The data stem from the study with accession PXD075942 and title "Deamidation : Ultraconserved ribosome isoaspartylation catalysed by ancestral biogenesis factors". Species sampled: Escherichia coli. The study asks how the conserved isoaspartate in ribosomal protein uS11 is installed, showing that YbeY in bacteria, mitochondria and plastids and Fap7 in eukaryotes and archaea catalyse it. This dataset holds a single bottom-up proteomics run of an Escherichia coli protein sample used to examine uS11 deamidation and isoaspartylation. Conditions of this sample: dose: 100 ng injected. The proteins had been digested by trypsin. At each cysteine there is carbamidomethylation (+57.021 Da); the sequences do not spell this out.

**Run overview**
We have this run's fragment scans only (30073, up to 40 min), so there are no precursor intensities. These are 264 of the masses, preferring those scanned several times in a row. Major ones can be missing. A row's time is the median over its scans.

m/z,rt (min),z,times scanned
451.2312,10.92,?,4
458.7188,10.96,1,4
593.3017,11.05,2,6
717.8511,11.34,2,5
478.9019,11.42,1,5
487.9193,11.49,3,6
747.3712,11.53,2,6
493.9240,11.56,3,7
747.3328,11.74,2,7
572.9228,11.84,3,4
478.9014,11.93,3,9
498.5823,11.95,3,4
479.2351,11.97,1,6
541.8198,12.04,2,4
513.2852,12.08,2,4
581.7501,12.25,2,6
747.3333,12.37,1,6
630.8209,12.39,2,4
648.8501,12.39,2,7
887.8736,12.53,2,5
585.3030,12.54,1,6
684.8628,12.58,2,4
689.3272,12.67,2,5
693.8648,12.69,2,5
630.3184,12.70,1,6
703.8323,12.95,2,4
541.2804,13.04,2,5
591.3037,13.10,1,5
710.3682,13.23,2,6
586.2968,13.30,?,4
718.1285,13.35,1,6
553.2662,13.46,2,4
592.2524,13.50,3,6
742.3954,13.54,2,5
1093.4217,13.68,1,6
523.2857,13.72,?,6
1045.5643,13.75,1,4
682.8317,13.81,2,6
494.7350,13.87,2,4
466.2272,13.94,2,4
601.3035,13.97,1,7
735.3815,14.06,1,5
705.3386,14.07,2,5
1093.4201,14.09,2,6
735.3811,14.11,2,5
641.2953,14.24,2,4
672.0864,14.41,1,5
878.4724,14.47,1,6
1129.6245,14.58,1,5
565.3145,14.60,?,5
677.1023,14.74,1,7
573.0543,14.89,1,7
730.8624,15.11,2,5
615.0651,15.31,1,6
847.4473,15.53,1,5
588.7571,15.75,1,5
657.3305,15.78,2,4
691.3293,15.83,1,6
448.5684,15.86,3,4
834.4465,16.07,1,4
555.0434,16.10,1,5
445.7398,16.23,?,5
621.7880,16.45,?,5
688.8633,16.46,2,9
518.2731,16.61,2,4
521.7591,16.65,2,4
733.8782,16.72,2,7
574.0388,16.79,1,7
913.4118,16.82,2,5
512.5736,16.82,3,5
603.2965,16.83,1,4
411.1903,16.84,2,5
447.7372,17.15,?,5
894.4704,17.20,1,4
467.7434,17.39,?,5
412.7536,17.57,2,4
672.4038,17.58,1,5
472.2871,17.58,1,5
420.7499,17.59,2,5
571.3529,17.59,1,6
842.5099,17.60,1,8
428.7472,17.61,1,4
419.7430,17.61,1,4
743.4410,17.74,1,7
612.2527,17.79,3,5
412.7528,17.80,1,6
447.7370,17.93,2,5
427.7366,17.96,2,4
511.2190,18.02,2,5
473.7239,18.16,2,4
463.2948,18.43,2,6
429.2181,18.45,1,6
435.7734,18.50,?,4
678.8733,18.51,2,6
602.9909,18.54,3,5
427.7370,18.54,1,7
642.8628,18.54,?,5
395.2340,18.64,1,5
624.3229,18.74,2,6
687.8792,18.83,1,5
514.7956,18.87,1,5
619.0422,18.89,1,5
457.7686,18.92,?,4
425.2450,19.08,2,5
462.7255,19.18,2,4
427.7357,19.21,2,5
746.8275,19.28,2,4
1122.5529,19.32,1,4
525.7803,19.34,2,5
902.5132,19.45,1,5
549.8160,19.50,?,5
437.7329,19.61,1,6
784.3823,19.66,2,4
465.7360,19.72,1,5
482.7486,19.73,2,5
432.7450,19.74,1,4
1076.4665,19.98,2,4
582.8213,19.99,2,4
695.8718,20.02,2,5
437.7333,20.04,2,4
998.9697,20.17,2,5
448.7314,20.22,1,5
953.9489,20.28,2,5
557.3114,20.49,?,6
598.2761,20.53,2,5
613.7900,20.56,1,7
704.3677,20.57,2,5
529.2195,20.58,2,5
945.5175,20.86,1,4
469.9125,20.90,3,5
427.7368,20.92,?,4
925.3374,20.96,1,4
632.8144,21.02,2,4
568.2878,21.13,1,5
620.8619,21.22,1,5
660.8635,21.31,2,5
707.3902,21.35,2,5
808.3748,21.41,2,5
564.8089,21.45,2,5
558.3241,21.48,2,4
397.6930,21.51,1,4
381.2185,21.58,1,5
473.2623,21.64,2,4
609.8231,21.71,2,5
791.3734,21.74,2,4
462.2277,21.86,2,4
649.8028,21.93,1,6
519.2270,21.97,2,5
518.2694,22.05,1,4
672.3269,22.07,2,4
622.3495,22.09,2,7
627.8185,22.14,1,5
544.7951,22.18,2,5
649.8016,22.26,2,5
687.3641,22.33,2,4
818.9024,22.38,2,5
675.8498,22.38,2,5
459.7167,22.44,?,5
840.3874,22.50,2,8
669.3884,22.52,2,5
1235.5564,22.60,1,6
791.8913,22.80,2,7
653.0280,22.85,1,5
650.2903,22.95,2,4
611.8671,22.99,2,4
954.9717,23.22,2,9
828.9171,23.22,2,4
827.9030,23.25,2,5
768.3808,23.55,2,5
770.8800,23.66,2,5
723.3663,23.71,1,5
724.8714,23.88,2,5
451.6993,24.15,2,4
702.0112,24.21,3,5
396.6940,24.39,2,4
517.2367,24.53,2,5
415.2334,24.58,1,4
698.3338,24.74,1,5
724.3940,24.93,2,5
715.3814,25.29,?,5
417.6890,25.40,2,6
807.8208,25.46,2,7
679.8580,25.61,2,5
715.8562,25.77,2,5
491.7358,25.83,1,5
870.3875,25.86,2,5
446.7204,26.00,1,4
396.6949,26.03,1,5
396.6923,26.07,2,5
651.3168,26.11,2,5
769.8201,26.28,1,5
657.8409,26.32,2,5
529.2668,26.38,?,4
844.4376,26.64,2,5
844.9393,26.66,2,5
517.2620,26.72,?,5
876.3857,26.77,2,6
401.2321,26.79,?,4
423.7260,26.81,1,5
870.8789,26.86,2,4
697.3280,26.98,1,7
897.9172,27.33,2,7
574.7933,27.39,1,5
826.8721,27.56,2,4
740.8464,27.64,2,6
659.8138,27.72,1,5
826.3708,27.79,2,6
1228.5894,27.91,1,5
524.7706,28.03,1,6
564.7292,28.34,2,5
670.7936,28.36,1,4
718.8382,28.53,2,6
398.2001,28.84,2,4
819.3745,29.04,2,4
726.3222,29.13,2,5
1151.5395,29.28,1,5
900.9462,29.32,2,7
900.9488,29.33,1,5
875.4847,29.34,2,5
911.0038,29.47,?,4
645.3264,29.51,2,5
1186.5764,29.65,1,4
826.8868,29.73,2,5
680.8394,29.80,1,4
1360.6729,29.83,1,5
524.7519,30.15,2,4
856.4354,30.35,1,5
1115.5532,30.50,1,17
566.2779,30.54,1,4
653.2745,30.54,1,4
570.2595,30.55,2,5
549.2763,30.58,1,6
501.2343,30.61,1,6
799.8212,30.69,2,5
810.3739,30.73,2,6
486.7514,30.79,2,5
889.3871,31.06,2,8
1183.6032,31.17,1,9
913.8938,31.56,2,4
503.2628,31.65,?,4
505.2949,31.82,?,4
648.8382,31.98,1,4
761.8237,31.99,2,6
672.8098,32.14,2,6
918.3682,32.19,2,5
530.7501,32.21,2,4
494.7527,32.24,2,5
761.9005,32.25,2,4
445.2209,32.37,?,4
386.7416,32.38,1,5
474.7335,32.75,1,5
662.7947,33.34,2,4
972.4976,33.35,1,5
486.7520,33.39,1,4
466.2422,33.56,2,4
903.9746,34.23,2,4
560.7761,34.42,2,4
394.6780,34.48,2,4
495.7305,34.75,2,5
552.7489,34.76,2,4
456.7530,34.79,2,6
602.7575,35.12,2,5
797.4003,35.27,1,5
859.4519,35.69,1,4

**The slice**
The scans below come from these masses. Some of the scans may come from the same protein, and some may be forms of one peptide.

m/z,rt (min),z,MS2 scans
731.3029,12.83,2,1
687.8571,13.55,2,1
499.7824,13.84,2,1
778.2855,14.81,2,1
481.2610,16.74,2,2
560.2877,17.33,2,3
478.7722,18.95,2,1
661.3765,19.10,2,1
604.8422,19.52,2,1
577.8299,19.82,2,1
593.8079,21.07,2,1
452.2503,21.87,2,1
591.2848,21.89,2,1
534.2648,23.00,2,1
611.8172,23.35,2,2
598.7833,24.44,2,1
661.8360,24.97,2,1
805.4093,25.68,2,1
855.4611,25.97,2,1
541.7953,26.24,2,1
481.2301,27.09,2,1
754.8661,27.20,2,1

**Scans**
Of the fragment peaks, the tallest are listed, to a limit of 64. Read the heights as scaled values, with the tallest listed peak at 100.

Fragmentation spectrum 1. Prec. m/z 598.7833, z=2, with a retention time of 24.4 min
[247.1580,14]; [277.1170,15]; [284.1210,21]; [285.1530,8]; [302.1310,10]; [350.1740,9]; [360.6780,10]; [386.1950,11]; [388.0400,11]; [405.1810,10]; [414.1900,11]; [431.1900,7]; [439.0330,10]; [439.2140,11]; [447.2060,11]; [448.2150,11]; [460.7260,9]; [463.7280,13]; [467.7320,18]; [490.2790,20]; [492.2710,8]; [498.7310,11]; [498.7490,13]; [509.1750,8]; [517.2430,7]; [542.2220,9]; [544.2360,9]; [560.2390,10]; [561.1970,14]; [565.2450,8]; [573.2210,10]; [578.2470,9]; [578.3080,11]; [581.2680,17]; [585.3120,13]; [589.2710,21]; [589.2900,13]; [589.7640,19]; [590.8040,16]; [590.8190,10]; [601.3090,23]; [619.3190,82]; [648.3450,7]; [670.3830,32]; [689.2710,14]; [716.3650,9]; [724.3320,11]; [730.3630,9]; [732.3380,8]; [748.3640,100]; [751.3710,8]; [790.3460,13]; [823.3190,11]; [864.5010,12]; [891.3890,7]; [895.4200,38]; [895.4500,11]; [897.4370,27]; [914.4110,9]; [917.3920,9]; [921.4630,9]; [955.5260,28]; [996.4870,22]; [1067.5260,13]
Fragment matches: 490.2790 (y4) | 619.3190 (y5 +E) | 748.3640 (y6 +E) | 895.4200 (y7 +F) | 448.2150 (y7 2+) | 996.4870 (y8 +T) | 498.7490 (y8 2+) | 1067.5260 (y9 +A) | 302.1310 (b3 +Q[Deamidated]AT) | 578.2470 (b5 +FE) | 601.3090 (y5-H2O) | 730.3630 (y6-H2O) | 439.2140 (y7-H2O 2+) | 284.1210 (b3-H2O) | 431.1900 (b4-H2O) | 560.2390 (b5-H2O) | 689.2710 (b6-H2O) | 277.1170 (int FE)
Peptide call: Q[Deamidated]ATFEEMIAR, 0.98
Protein: Large ribosomal subunit protein uL13 (rplM, P0AA12)

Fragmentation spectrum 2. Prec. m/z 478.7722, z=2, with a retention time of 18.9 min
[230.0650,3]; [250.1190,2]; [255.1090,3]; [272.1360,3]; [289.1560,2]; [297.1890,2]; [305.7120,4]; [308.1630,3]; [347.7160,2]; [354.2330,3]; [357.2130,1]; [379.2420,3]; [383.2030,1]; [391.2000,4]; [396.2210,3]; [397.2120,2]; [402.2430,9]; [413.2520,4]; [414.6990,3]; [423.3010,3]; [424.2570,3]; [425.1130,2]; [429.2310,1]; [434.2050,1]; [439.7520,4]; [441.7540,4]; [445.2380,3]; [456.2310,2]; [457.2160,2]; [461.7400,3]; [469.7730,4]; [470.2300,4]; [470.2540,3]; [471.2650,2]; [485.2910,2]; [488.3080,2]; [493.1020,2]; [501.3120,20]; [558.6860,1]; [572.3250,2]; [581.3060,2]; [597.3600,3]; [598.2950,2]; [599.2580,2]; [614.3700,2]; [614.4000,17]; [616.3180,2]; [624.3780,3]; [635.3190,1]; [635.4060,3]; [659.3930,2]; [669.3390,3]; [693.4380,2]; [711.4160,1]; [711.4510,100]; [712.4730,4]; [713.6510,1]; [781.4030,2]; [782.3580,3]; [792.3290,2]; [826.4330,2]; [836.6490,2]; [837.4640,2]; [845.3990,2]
Fragment matches: 402.2430 (y3 +INR) | 501.3120 (y4 +V) | 614.4000 (y5 +I) | 711.4510 (y6 +P) | 413.2520 (y7 2+ +N) | 456.2310 (b4) | 272.1360 (y2-NH3) | 597.3600 (y5-NH3) | 347.7160 (y6-NH3 2+) | 469.7730 (p-H2O 2+) | 470.2540 (p-NH3 2+) | 424.2570 (int NPIV)
Peptide call: MNPIVINR, 0.99
Protein: Ribonuclease 3 (rnc, P0A7Y2)

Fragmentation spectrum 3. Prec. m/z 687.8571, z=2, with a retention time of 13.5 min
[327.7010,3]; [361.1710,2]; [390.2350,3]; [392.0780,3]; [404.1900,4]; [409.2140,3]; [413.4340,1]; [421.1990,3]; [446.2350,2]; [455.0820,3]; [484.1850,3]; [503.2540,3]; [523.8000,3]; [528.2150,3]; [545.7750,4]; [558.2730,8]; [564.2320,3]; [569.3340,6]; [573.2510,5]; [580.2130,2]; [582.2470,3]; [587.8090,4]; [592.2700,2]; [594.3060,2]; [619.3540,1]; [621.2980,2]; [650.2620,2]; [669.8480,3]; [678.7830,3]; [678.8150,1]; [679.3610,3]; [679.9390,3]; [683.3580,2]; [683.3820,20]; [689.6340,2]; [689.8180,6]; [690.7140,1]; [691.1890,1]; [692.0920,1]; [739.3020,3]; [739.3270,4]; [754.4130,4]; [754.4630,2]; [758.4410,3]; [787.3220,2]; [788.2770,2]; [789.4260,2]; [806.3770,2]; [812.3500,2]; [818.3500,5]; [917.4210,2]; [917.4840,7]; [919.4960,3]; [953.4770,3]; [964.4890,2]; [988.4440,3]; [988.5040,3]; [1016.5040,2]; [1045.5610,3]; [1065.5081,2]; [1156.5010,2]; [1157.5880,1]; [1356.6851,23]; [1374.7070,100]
Fragment matches: 569.3340 (y5) | 683.3820 (y6 +N) | 754.4130 (y7 +A) | 917.4840 (y8 +Y) | 1045.5610 (y9 +K) | 587.8090 (y10 2+ +E) | 621.2980 (b5) | 806.3770 (b7 +AN) | 1016.5040 (b9 +PI) | 1157.5880 (y10-NH3) | 988.5040 (a9) | 1374.7070 (p)
Peptide call: EAEKYANPIPSR, 0.99
Protein: Ribonuclease R (rnr, P21499)

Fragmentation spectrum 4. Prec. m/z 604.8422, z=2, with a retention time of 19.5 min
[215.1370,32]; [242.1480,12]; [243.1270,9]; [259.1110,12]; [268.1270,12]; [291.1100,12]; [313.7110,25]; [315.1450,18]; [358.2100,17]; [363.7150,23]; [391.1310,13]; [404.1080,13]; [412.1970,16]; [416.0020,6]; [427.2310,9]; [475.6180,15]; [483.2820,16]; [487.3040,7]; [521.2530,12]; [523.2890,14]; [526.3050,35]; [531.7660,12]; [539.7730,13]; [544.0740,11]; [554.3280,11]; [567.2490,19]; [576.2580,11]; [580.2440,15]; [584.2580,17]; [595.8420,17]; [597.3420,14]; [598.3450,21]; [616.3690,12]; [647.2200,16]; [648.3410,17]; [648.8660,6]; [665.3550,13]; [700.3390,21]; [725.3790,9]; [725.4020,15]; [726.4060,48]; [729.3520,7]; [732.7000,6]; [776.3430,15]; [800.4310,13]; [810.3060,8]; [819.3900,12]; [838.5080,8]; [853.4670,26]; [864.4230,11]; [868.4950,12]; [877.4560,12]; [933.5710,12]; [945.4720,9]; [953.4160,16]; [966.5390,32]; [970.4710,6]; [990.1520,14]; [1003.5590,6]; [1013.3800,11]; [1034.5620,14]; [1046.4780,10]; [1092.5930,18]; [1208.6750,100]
Fragment matches: 526.3050 (y4) | 597.3420 (y5 +A) | 725.4020 (y6 +Q) | 853.4670 (y7 +Q) | 427.2310 (y7 2+) | 966.5390 (y8 +L) | 1034.5620 (b9) | 665.3550 (b6-H2O) | 215.1370 (a2) | 595.8420 (p-H2O 2+)
Peptide call: ELLQQALTHR, 0.99
Protein: Ribonuclease 3 (rnc, P0A7Y2)

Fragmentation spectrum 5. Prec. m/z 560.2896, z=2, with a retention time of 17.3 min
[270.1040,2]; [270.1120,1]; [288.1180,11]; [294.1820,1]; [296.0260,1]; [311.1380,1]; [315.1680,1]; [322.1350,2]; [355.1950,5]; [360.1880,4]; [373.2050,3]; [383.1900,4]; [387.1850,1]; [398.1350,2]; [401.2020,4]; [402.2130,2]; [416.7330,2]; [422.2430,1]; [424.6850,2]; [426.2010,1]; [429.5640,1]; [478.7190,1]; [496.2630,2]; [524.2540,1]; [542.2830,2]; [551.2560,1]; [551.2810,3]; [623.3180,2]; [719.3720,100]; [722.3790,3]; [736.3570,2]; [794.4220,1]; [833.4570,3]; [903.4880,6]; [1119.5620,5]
Fragment matches: 294.1820 (y2 +FK) | 422.2430 (y3 +Q) | 551.2810 (y4 +E) | 719.3720 (y6 +PA) | 360.1880 (y6 2+) | 416.7330 (y7 2+ +I) | 903.4880 (y8 +A) | 288.1180 (b3 +ESA) | 401.2020 (b4 +I) | 270.1120 (b3-H2O) | 383.1900 (b4-H2O) | 373.2050 (a4) | 1119.5620 (p)
Peptide call: ESAIPAEQFK, 0.99
Protein: Small ribosomal subunit protein bS1 (rpsA, P0AG69)

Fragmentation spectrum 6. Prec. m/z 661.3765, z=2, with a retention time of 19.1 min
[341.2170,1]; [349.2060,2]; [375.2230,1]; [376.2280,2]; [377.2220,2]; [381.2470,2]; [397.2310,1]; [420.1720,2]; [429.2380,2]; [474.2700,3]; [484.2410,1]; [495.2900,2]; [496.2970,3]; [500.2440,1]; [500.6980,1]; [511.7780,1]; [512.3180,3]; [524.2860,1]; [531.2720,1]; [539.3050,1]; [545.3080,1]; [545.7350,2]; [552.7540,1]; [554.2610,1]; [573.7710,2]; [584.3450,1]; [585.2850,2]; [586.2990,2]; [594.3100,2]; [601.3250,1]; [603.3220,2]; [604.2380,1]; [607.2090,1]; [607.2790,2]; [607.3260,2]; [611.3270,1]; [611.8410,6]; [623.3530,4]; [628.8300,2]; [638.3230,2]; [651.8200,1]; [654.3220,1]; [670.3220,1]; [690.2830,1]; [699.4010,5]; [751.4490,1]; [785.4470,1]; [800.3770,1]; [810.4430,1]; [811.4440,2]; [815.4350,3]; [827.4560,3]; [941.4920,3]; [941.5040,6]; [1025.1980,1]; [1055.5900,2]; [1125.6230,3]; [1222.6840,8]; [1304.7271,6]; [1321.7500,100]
Fragment matches: 375.2230 (y3 +VEK) | 699.4010 (y7) | 827.4560 (y8 +Q) | 941.5040 (y9 +N) | 1125.6230 (y11 +AL) | 1222.6840 (y12 +P) | 611.8410 (y12 2+) | 381.2470 (b4) | 495.2900 (b5 +N) | 623.3530 (b6 +Q) | 584.3450 (y6-H2O) | 810.4430 (y8-NH3) | 603.3220 (y12-NH3 2+) | 1321.7500 (p)
Peptide call: VPALNQPGGIVEK, 0.99
Protein: Large ribosomal subunit protein uL24 (rplX, P60625)

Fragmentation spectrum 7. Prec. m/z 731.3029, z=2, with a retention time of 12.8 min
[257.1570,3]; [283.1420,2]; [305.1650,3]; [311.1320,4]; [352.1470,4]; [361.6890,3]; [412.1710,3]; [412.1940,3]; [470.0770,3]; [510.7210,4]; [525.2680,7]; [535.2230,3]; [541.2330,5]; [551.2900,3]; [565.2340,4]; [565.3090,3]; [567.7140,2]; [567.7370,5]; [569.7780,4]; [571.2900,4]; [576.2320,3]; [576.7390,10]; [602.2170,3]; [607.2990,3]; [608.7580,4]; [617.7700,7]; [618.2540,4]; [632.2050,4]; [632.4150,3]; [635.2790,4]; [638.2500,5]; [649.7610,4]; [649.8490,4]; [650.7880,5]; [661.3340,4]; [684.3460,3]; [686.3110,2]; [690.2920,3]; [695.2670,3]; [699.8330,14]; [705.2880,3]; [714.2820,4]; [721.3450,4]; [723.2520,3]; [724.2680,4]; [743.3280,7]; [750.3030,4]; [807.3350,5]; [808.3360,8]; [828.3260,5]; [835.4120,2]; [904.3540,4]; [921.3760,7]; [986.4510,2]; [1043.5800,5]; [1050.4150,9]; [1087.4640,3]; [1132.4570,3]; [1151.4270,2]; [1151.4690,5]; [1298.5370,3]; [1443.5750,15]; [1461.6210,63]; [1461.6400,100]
Fragment matches: 635.2790 (y5) | 750.3030 (y6 +D) | 807.3350 (y7 +G) | 921.3760 (y8 +N) | 1050.4150 (y9 +E) | 1151.4690 (y10 +T) | 576.2320 (y10 2+) | 1298.5370 (y11 +F) | 649.7610 (y11 2+) | 412.1940 (b3 +YFT) | 541.2330 (b4 +E) | 618.2540 (y5-NH3) | 686.3110 (y6-CH4SO) | 904.3540 (y8-NH3) | 1087.4640 (y10-CH4SO) | 567.7140 (y10-NH3 2+) | 617.7700 (y11-CH4SO 2+) | 638.2500 (b5-NH3) | 695.2670 (b6-NH3) | 283.1420 (a2)
Peptide call: YFTENGDSPM[Oxidation]ER, 0.99
Protein: Poly(A) polymerase I (pcnB, P0ABF3)

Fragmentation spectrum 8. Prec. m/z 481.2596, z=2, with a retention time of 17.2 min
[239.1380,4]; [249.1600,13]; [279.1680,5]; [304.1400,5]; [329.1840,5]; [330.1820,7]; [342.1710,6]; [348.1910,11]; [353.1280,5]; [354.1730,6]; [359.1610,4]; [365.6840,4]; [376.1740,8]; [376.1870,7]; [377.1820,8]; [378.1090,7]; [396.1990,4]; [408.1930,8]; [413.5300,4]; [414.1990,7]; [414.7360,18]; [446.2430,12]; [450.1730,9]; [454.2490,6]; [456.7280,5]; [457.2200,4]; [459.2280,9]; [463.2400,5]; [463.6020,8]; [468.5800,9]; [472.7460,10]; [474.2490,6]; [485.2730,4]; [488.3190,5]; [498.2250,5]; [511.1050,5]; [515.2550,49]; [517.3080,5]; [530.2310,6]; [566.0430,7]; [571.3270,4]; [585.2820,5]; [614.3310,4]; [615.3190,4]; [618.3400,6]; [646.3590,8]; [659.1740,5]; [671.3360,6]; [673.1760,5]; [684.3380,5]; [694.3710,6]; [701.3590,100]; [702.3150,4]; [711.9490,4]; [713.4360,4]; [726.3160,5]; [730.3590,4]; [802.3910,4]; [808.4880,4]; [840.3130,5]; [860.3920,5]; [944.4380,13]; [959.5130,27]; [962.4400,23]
Fragment matches: 515.2550 (y4) | 614.3310 (y5 +V) | 701.3590 (y6 +S) | 348.1910 (b3 +FIS) | 498.2250 (y4-NH3) | 684.3380 (y6-NH3) | 342.1710 (y6-H2O 2+) | 330.1820 (b3-H2O) | 472.7460 (p-NH3 2+)
Peptide call: FISVPENR, 0.85 or something else, 0.15
Protein: Anaerobic C4-dicarboxylate transporter DcuB (dcuB, P0ABP1)

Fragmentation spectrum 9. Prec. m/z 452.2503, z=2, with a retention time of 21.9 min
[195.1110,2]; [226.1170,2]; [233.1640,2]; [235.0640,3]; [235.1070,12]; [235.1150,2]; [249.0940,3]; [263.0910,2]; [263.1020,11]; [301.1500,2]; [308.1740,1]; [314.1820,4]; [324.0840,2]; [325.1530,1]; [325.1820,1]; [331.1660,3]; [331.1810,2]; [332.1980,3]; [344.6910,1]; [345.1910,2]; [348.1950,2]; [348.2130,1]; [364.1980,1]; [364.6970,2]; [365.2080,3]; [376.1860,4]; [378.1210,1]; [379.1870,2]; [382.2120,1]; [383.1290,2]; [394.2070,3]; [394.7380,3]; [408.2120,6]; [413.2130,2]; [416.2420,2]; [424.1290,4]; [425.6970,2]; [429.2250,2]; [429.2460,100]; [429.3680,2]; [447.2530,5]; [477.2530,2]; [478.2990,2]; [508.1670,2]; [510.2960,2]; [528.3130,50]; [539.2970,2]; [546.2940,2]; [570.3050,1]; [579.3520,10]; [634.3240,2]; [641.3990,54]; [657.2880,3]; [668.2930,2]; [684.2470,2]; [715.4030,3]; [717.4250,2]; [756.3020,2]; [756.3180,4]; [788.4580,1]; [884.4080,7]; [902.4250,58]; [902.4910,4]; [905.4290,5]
Fragment matches: 332.1980 (y3 +QGK) | 429.2460 (y4 +P) | 528.3130 (y5 +V) | 641.3990 (y6 +L) | 788.4580 (y7 +F) | 394.7380 (y7 2+) | 263.1020 (b2 +N[Deamidated]F) | 376.1860 (b3 +L) | 314.1820 (y3-H2O) | 235.1070 (a2) | 348.1950 (a3) | 226.1170 (int PQ)
Peptide call: N[Deamidated]FLVPQGK, 0.98
Protein: Large ribosomal subunit protein bL9 (rplI, P0A7R3)

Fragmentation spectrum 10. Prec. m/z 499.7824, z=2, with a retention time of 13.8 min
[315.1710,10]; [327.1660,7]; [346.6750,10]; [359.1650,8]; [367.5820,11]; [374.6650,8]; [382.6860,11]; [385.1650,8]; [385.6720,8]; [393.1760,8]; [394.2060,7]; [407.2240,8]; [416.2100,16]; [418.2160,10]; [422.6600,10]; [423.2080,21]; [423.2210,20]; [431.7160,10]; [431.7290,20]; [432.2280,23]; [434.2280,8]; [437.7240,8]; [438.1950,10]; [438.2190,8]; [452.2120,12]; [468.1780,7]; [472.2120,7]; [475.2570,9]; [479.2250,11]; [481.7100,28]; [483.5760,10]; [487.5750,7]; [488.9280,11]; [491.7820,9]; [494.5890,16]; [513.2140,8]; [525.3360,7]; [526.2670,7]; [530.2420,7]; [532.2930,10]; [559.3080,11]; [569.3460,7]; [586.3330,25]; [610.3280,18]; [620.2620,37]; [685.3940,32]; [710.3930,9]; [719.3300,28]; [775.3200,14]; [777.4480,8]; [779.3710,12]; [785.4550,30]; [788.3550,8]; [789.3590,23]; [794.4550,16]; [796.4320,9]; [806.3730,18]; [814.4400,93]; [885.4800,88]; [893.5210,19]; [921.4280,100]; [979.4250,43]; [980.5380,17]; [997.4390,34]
Fragment matches: 586.3330 (y5) | 685.3940 (y6 +V) | 814.4400 (y7 +E) | 885.4800 (y8 +A) | 569.3460 (b5) | 794.4550 (b7 +PQ) | 893.5210 (b8 +V) | 315.1710 (y3-H2O) | 796.4320 (y7-H2O)
Peptide call: IAEVRPQVS, 0.99
Protein: Multidrug efflux pump subunit AcrA (acrA, P0AE07) (or a close relative)

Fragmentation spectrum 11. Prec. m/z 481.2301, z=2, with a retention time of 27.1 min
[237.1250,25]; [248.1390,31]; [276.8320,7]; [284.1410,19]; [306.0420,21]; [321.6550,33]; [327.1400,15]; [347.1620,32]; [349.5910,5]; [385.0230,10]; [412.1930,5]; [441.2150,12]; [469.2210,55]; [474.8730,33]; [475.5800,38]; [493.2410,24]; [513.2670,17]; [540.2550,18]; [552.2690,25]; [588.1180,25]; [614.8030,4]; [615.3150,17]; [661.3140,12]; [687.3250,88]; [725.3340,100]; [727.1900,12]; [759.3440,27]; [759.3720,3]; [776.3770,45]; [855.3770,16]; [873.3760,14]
Fragment matches: 237.1250 (y2 +FA) | 493.2410 (y4 +QQ) | 776.3770 (y6 +PW) | 469.2210 (b4) | 725.3340 (b6 +QQ) | 759.3440 (y6-NH3) | 855.3770 (b7-NH3) | 540.2550 (int PWQQ) | 687.3250 (int PWQQF)
Peptide call: ANPWQQFA, 0.30 or something else, 0.70
Protein: Small ribosomal subunit protein bS1 (rpsA, P0AG69), if the peptide is right

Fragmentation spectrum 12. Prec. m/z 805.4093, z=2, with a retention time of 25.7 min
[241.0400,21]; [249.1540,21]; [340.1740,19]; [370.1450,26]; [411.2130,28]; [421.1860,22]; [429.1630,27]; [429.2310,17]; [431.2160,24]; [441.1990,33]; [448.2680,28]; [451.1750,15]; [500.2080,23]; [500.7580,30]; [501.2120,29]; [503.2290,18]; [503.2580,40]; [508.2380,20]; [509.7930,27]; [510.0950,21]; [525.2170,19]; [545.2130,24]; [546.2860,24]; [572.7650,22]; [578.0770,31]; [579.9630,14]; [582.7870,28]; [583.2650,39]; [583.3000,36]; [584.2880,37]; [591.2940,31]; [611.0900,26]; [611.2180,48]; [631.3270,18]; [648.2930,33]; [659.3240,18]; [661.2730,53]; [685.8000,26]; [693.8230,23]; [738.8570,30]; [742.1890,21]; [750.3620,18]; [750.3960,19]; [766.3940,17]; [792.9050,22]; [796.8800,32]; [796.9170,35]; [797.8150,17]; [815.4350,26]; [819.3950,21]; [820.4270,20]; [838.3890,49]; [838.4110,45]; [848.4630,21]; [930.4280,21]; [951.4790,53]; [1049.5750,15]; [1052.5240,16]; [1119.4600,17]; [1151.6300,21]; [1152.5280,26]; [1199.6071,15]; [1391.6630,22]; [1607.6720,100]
Fragment matches: 500.2080 (y5) | 838.4110 (y8 +PIQ) | 951.4790 (y9 +L) | 1052.5240 (y10 +T) | 659.3240 (b6) | 441.1990 (b4-H2O) | 631.3270 (a6) | 796.8800 (p-NH3 2+)
Peptide call: ETDIVTLPIQHDSAA, 0.65 or something else, 0.35
Protein: Respiratory nitrate reductase 1 alpha chain (narG, P09152), if the peptide is right

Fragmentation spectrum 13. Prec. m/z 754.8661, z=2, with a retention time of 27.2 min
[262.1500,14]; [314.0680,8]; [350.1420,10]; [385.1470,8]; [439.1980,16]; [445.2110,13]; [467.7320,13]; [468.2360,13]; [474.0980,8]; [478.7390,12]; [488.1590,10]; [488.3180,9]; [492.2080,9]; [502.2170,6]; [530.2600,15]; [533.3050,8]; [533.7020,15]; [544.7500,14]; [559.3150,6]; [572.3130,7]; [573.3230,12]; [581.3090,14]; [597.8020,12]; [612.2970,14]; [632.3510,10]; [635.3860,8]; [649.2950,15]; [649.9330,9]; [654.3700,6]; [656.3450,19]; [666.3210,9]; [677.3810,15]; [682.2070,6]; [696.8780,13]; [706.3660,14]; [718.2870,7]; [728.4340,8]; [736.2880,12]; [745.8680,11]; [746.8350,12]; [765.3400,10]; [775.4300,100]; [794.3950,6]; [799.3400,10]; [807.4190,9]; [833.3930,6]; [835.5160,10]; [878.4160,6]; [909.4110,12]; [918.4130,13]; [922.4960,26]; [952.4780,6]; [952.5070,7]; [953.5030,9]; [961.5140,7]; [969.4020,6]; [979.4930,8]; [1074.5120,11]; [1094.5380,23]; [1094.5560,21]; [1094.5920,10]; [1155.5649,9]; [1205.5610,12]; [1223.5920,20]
Fragment matches: 262.1500 (y2 +SR) | 488.3180 (y4 +LL) | 775.4300 (y7 +GET) | 922.4960 (y8 +F) | 1223.5920 (y11 +EDG) | 612.2970 (y11 2+) | 961.5140 (y9-H2O)
Peptide call: DAVEDGFGETLLSR, 0.90
Protein: Small ribosomal subunit protein bS1 (rpsA, P0AG69)

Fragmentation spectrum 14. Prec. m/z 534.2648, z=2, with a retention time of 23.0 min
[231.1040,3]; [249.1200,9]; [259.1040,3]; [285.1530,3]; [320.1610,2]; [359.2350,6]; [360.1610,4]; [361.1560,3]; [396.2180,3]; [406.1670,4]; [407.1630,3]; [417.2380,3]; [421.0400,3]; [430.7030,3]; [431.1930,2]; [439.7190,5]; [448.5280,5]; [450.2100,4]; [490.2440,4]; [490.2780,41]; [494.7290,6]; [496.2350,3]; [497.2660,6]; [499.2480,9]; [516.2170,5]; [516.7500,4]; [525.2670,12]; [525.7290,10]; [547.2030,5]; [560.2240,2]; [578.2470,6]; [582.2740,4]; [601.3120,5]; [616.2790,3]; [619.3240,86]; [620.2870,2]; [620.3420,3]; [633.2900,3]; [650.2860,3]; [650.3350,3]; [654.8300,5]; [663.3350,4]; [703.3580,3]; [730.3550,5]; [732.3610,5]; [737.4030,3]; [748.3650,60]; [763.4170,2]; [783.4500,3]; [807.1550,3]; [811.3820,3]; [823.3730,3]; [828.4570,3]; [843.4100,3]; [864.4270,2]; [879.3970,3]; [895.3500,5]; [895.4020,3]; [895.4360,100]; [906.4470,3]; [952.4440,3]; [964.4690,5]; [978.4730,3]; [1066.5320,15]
Compared with scan 1, this peptide measures about 129.04 Da lighter. Recurring here: that scan's y4, y5, y6 and y7.
Fragment matches: 490.2780 (y4) | 619.3240 (y5 +E) | 748.3650 (y6 +E) | 895.4360 (y7 +F) | 320.1610 (b3 +ATF) | 578.2470 (b5 +EE) | 601.3120 (y5-H2O) | 730.3550 (y6-H2O) | 978.4730 (y8-H2O) | 431.1930 (b4-H2O)
Peptide call: ATFEEMIAR, 0.99
Protein: Large ribosomal subunit protein uL13 (rplM, P0AA12)

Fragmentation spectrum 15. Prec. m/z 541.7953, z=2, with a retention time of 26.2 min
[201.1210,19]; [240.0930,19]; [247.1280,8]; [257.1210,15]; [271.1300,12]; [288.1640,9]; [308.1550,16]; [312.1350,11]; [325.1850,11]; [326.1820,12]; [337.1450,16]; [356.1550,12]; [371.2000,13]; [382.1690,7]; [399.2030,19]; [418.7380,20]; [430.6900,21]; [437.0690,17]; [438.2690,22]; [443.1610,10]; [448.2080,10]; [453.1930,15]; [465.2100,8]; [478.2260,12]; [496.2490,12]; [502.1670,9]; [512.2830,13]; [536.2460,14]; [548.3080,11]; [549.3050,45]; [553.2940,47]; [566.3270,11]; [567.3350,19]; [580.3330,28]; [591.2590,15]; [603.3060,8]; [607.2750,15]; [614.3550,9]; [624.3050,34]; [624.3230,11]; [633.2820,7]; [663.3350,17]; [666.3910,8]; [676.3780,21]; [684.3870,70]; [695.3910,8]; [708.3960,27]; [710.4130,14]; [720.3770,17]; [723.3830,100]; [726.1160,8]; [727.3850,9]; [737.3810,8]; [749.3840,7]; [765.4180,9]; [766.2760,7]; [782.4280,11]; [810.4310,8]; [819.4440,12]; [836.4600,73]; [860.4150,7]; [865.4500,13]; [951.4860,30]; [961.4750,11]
Fragment matches: 247.1280 (y2 +DI) | 684.3870 (y6) | 399.2030 (b4) | 496.2490 (b5 +P) | 624.3050 (b6 +Q) | 723.3830 (b7 +V) | 836.4600 (b8 +L) | 951.4860 (b9 +D) | 666.3910 (y6-H2O) | 382.1690 (b4-NH3) | 607.2750 (b6-NH3) | 819.4440 (b8-NH3) | 371.2000 (a4) | 325.1850 (int PQV) | 438.2690 (int PQVL) | 553.2940 (int PQVLD)
Peptide call: AAQQPQVLDI, 0.99
Protein: Large ribosomal subunit protein uL13 (rplM, P0AA12)

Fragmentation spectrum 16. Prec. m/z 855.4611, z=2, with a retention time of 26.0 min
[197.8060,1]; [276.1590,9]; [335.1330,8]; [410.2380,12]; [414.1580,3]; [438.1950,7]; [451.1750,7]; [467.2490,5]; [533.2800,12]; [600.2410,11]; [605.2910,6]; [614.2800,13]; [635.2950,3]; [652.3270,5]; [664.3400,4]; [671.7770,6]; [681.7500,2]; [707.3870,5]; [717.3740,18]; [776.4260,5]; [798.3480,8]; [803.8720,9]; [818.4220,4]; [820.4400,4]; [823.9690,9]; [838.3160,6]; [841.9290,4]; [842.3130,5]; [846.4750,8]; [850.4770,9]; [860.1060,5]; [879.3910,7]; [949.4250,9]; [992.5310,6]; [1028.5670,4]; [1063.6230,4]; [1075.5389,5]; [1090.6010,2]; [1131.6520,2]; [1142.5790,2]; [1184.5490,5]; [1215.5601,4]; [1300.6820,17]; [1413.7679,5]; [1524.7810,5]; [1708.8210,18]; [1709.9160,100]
Fragment matches: 276.1590 (y2 +EK) | 717.3740 (y7) | 818.4220 (y8 +T) | 1028.5670 (y10 +PL) | 1300.6820 (y13 +GTN) | 1413.7679 (y14 +L) | 707.3870 (y14 2+) | 410.2380 (b4) | 1524.7810 (y15-NH3) | 664.3400 (b7-H2O) | 1709.9160 (p)
Peptide call: APQLGTNPLTIAGEAEK, 0.85 or something else, 0.15
Protein: Respiratory nitrate reductase 1 alpha chain (narG, P09152)

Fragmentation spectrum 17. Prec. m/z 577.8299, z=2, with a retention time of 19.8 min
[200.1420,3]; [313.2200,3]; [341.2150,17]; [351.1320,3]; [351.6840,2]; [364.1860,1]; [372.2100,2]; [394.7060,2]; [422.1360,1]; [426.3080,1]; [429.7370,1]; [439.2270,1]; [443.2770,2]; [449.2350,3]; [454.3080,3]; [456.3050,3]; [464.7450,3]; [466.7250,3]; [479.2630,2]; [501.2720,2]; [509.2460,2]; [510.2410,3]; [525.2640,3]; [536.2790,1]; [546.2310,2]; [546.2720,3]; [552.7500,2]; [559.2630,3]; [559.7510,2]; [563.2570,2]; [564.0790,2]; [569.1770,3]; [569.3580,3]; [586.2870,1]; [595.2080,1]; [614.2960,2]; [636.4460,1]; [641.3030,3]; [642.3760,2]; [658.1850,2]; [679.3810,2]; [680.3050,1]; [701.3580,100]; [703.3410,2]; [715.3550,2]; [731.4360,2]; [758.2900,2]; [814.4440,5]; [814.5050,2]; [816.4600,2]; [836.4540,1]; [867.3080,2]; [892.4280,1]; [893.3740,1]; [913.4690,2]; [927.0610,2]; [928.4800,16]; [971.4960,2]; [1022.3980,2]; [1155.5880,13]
Fragment matches: 701.3580 (y7) | 814.4440 (y8 +I) | 928.4800 (y9 +N) | 464.7450 (y9 2+) | 341.2150 (b3 +IIN) | 454.3080 (b4 +I) | 586.2870 (y6-H2O) | 313.2200 (a3) | 426.3080 (a4)
Peptide call: IINIPSAEAAR, 0.85 or something else, 0.15
Protein: DNA topoisomerase 4 subunit A (parC, P0AFI3)

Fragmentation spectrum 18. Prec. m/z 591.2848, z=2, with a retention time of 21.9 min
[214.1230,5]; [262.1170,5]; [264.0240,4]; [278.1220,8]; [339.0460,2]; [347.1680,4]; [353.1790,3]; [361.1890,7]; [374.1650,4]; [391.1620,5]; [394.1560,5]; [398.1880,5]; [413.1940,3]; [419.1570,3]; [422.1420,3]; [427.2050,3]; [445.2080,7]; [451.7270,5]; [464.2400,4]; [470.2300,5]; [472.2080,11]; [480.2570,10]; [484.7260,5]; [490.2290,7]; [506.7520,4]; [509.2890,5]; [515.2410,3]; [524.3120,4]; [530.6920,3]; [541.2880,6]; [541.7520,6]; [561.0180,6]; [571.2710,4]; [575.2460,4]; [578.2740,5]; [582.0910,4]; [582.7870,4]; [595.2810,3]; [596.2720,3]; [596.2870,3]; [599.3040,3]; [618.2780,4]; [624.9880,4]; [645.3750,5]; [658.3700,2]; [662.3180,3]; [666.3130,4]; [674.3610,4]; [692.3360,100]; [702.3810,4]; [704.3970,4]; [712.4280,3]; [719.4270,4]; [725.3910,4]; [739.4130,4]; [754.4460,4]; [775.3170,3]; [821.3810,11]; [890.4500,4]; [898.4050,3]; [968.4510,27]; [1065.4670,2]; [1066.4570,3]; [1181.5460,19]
Fragment matches: 480.2570 (y4) | 595.2810 (y5 +D) | 692.3360 (y6 +P) | 821.3810 (y7 +E) | 968.4510 (y8 +F) | 484.7260 (y8 2+) | 541.7520 (y9 2+ +N) | 361.1890 (b3 +VNF) | 490.2290 (b4 +E) | 1065.4670 (y9-NH3) | 262.1170 (int NF) | 391.1620 (int NFE)
Peptide call: VNFEPDSAFR, 0.99
Protein: Ribonuclease R (rnr, P21499)

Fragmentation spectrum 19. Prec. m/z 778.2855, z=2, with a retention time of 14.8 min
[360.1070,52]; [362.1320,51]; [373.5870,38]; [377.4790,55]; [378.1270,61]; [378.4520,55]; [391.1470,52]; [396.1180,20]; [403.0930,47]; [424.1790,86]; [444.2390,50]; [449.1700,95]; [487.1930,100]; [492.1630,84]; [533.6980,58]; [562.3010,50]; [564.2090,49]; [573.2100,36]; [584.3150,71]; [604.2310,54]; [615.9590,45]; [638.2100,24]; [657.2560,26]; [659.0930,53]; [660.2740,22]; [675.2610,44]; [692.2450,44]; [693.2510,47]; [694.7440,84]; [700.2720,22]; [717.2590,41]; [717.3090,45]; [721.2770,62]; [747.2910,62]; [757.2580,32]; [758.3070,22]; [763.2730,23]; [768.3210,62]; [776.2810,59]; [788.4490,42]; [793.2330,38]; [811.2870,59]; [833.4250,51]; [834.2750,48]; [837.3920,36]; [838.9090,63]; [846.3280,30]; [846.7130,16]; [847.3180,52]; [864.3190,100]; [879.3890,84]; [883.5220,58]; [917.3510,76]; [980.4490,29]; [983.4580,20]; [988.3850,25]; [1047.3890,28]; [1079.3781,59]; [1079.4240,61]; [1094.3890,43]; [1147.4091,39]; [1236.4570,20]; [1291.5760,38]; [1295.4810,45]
Fragment matches: 391.1470 (y4) | 763.2730 (y8) | 864.3190 (y9 +T) | 378.1270 (b3 +DDF) | 449.1700 (b4 +A) | 692.2450 (b6 +NE) | 1094.3890 (b10) | 776.2810 (b7-NH3) | 846.3280 (b8-H2O) | 847.3180 (b8-NH3) | 1147.4091 (b11-H2O)
Peptide call: DDFANETADDAEAGD, 0.75 or something else, 0.25
Protein: Small ribosomal subunit protein bS6 (rpsF, P0A4D1), if the peptide is right

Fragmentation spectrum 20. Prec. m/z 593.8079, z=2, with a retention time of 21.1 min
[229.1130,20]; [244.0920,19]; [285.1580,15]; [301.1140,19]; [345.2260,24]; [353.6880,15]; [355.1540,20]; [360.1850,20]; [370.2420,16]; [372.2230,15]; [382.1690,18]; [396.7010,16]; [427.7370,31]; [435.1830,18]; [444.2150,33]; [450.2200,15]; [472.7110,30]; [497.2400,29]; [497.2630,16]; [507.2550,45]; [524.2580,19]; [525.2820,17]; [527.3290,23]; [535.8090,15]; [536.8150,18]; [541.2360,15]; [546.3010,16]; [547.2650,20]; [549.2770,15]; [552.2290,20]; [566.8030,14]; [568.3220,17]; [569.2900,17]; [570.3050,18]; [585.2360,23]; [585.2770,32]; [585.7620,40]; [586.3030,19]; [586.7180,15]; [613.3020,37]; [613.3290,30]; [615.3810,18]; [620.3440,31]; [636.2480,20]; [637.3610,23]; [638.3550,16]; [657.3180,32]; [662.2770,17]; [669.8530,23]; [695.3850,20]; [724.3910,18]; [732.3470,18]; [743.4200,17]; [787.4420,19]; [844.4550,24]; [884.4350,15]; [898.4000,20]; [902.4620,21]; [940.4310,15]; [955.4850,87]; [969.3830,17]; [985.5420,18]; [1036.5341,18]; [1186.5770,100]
Fragment matches: 360.1850 (y3 +QVN) | 732.3470 (y7) | 902.4620 (y9 +LG) | 285.1580 (b3 +VAN) | 955.4850 (b10) | 884.4350 (y9-H2O) | 637.3610 (b7-H2O) | 638.3550 (b7-NH3) | 695.3850 (b8-NH3) | 1036.5341 (b11-H2O)
Peptide call: VANLGSLGDQVN, 0.30 or something else, 0.70
Protein: Large ribosomal subunit protein bL9 (rplI, P0A7R3), if the peptide is right

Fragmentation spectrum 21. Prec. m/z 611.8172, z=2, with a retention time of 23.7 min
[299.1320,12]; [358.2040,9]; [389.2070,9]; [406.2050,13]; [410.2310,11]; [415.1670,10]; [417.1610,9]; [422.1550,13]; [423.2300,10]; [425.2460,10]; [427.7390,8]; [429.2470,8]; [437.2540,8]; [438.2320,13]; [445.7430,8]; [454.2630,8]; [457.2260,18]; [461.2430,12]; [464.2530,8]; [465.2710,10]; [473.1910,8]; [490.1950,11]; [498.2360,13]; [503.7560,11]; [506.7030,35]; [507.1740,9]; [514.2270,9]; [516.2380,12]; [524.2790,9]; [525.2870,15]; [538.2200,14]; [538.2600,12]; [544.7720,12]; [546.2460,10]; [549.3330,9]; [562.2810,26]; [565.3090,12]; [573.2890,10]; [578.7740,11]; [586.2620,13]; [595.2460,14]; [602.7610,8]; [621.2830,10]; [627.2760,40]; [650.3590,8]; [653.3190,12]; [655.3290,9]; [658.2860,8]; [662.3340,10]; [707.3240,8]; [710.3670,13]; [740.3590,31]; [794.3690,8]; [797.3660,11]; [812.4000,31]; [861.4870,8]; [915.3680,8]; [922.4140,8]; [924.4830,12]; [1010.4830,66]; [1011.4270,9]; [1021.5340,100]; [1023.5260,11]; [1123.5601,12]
Fragment matches: 423.2300 (y3 +TFR) | 524.2790 (y4 +T) | 653.3190 (y5 +E) | 1010.4830 (y8 +DEL) | 1123.5601 (y9 +I) | 562.2810 (y9 2+) | 457.2260 (b4) | 406.2050 (y3-NH3)
Peptide call: VIDELETTFR, 0.99
Protein: Small ribosomal subunit protein bS6 (rpsF, P0A4D1)

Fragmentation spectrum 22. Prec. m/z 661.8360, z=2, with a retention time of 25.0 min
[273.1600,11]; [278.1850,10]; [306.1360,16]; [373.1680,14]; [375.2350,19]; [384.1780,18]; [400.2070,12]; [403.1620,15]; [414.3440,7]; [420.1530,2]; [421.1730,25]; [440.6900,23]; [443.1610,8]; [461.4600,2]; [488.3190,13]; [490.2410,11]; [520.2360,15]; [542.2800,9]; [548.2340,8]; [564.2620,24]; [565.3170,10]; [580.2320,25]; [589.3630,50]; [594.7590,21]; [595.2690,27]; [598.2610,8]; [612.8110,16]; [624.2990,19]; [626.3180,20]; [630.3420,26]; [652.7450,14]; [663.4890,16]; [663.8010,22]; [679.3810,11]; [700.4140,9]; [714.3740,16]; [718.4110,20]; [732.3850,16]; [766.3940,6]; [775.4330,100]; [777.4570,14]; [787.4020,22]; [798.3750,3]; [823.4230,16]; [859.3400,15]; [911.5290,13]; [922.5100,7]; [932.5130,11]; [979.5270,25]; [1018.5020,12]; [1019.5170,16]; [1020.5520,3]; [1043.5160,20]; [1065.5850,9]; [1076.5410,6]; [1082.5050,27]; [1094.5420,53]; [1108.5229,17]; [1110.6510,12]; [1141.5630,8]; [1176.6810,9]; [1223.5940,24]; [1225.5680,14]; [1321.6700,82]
Against scan 13, the neutral mass is about 186.06 Da lighter. The peaks in common include scan 13's y4, y7, y8 and y11.
Fragment matches: 375.2350 (y3 +LSR) | 488.3190 (y4 +L) | 589.3630 (y5 +T) | 718.4110 (y6 +E) | 775.4330 (y7 +G) | 922.5100 (y8 +F) | 979.5270 (y9 +G) | 1094.5420 (y10 +D) | 1223.5940 (y11 +E) | 548.2340 (b5) | 1076.5410 (y10-H2O) | 1043.5160 (b10-H2O)
Peptide call: VEDGFGETLLSR, 0.99
Protein: Small ribosomal subunit protein bS1 (rpsA, P0AG69)

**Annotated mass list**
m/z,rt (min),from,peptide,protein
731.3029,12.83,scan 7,YFTENGDSPM[Oxidation]ER,pcnB
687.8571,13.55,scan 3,EAEKYANPIPSR,rnr
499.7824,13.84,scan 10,IAEVRPQVS,acrA (or a close relative)
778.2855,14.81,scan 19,DDFANETADDAEAGD (uncertain),"rpsF, if the peptide is right"
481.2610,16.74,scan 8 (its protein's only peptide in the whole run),FISVPENR,dcuB (rests on one peptide)
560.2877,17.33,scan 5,ESAIPAEQFK,rpsA
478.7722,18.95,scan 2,MNPIVINR,rnc
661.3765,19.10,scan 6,VPALNQPGGIVEK,rplX
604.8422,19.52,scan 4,ELLQQALTHR,rnc
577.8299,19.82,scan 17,IINIPSAEAAR,parC
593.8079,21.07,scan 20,VANLGSLGDQVN (only a guess),"rplI, if the peptide is right"
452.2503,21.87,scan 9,N[Deamidated]FLVPQGK,rplI
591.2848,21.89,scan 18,VNFEPDSAFR,rnr
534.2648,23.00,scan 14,ATFEEMIAR,rplM
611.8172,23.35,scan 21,VIDELETTFR,rpsF
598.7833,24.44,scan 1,Q[Deamidated]ATFEEMIAR,rplM
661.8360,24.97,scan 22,VEDGFGETLLSR,rpsA
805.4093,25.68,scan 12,ETDIVTLPIQHDSAA (uncertain),"narG, if the peptide is right"
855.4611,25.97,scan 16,APQLGTNPLTIAGEAEK,narG
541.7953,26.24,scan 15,AAQQPQVLDI,rplM
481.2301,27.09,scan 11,ANPWQQFA (only a guess),"rpsA, if the peptide is right"
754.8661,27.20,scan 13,DAVEDGFGETLLSR,rpsA

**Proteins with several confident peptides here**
- Scans 1, 14 and 15: 3 peptides of Large ribosomal subunit protein uL13 (rplM, P0AA12). These scans cover residues 86-95 and 133-142 of its 142 residues.
- Scans 2 and 4: 2 peptides of Ribonuclease 3 (rnc, P0A7Y2). These scans cover residues 1-8 and 21-30 of its 226 residues.
- Scans 3 and 18: 2 peptides of Ribonuclease R (rnr, P21499). These scans cover residues 10-21 and 761-770 of its 813 residues.
- Scans 5, 13 and 22: 3 peptides of Small ribosomal subunit protein bS1 (rpsA, P0AG69). These scans cover residues 45-54 and 73-86 of its 557 residues. Scan 11 may belong here too.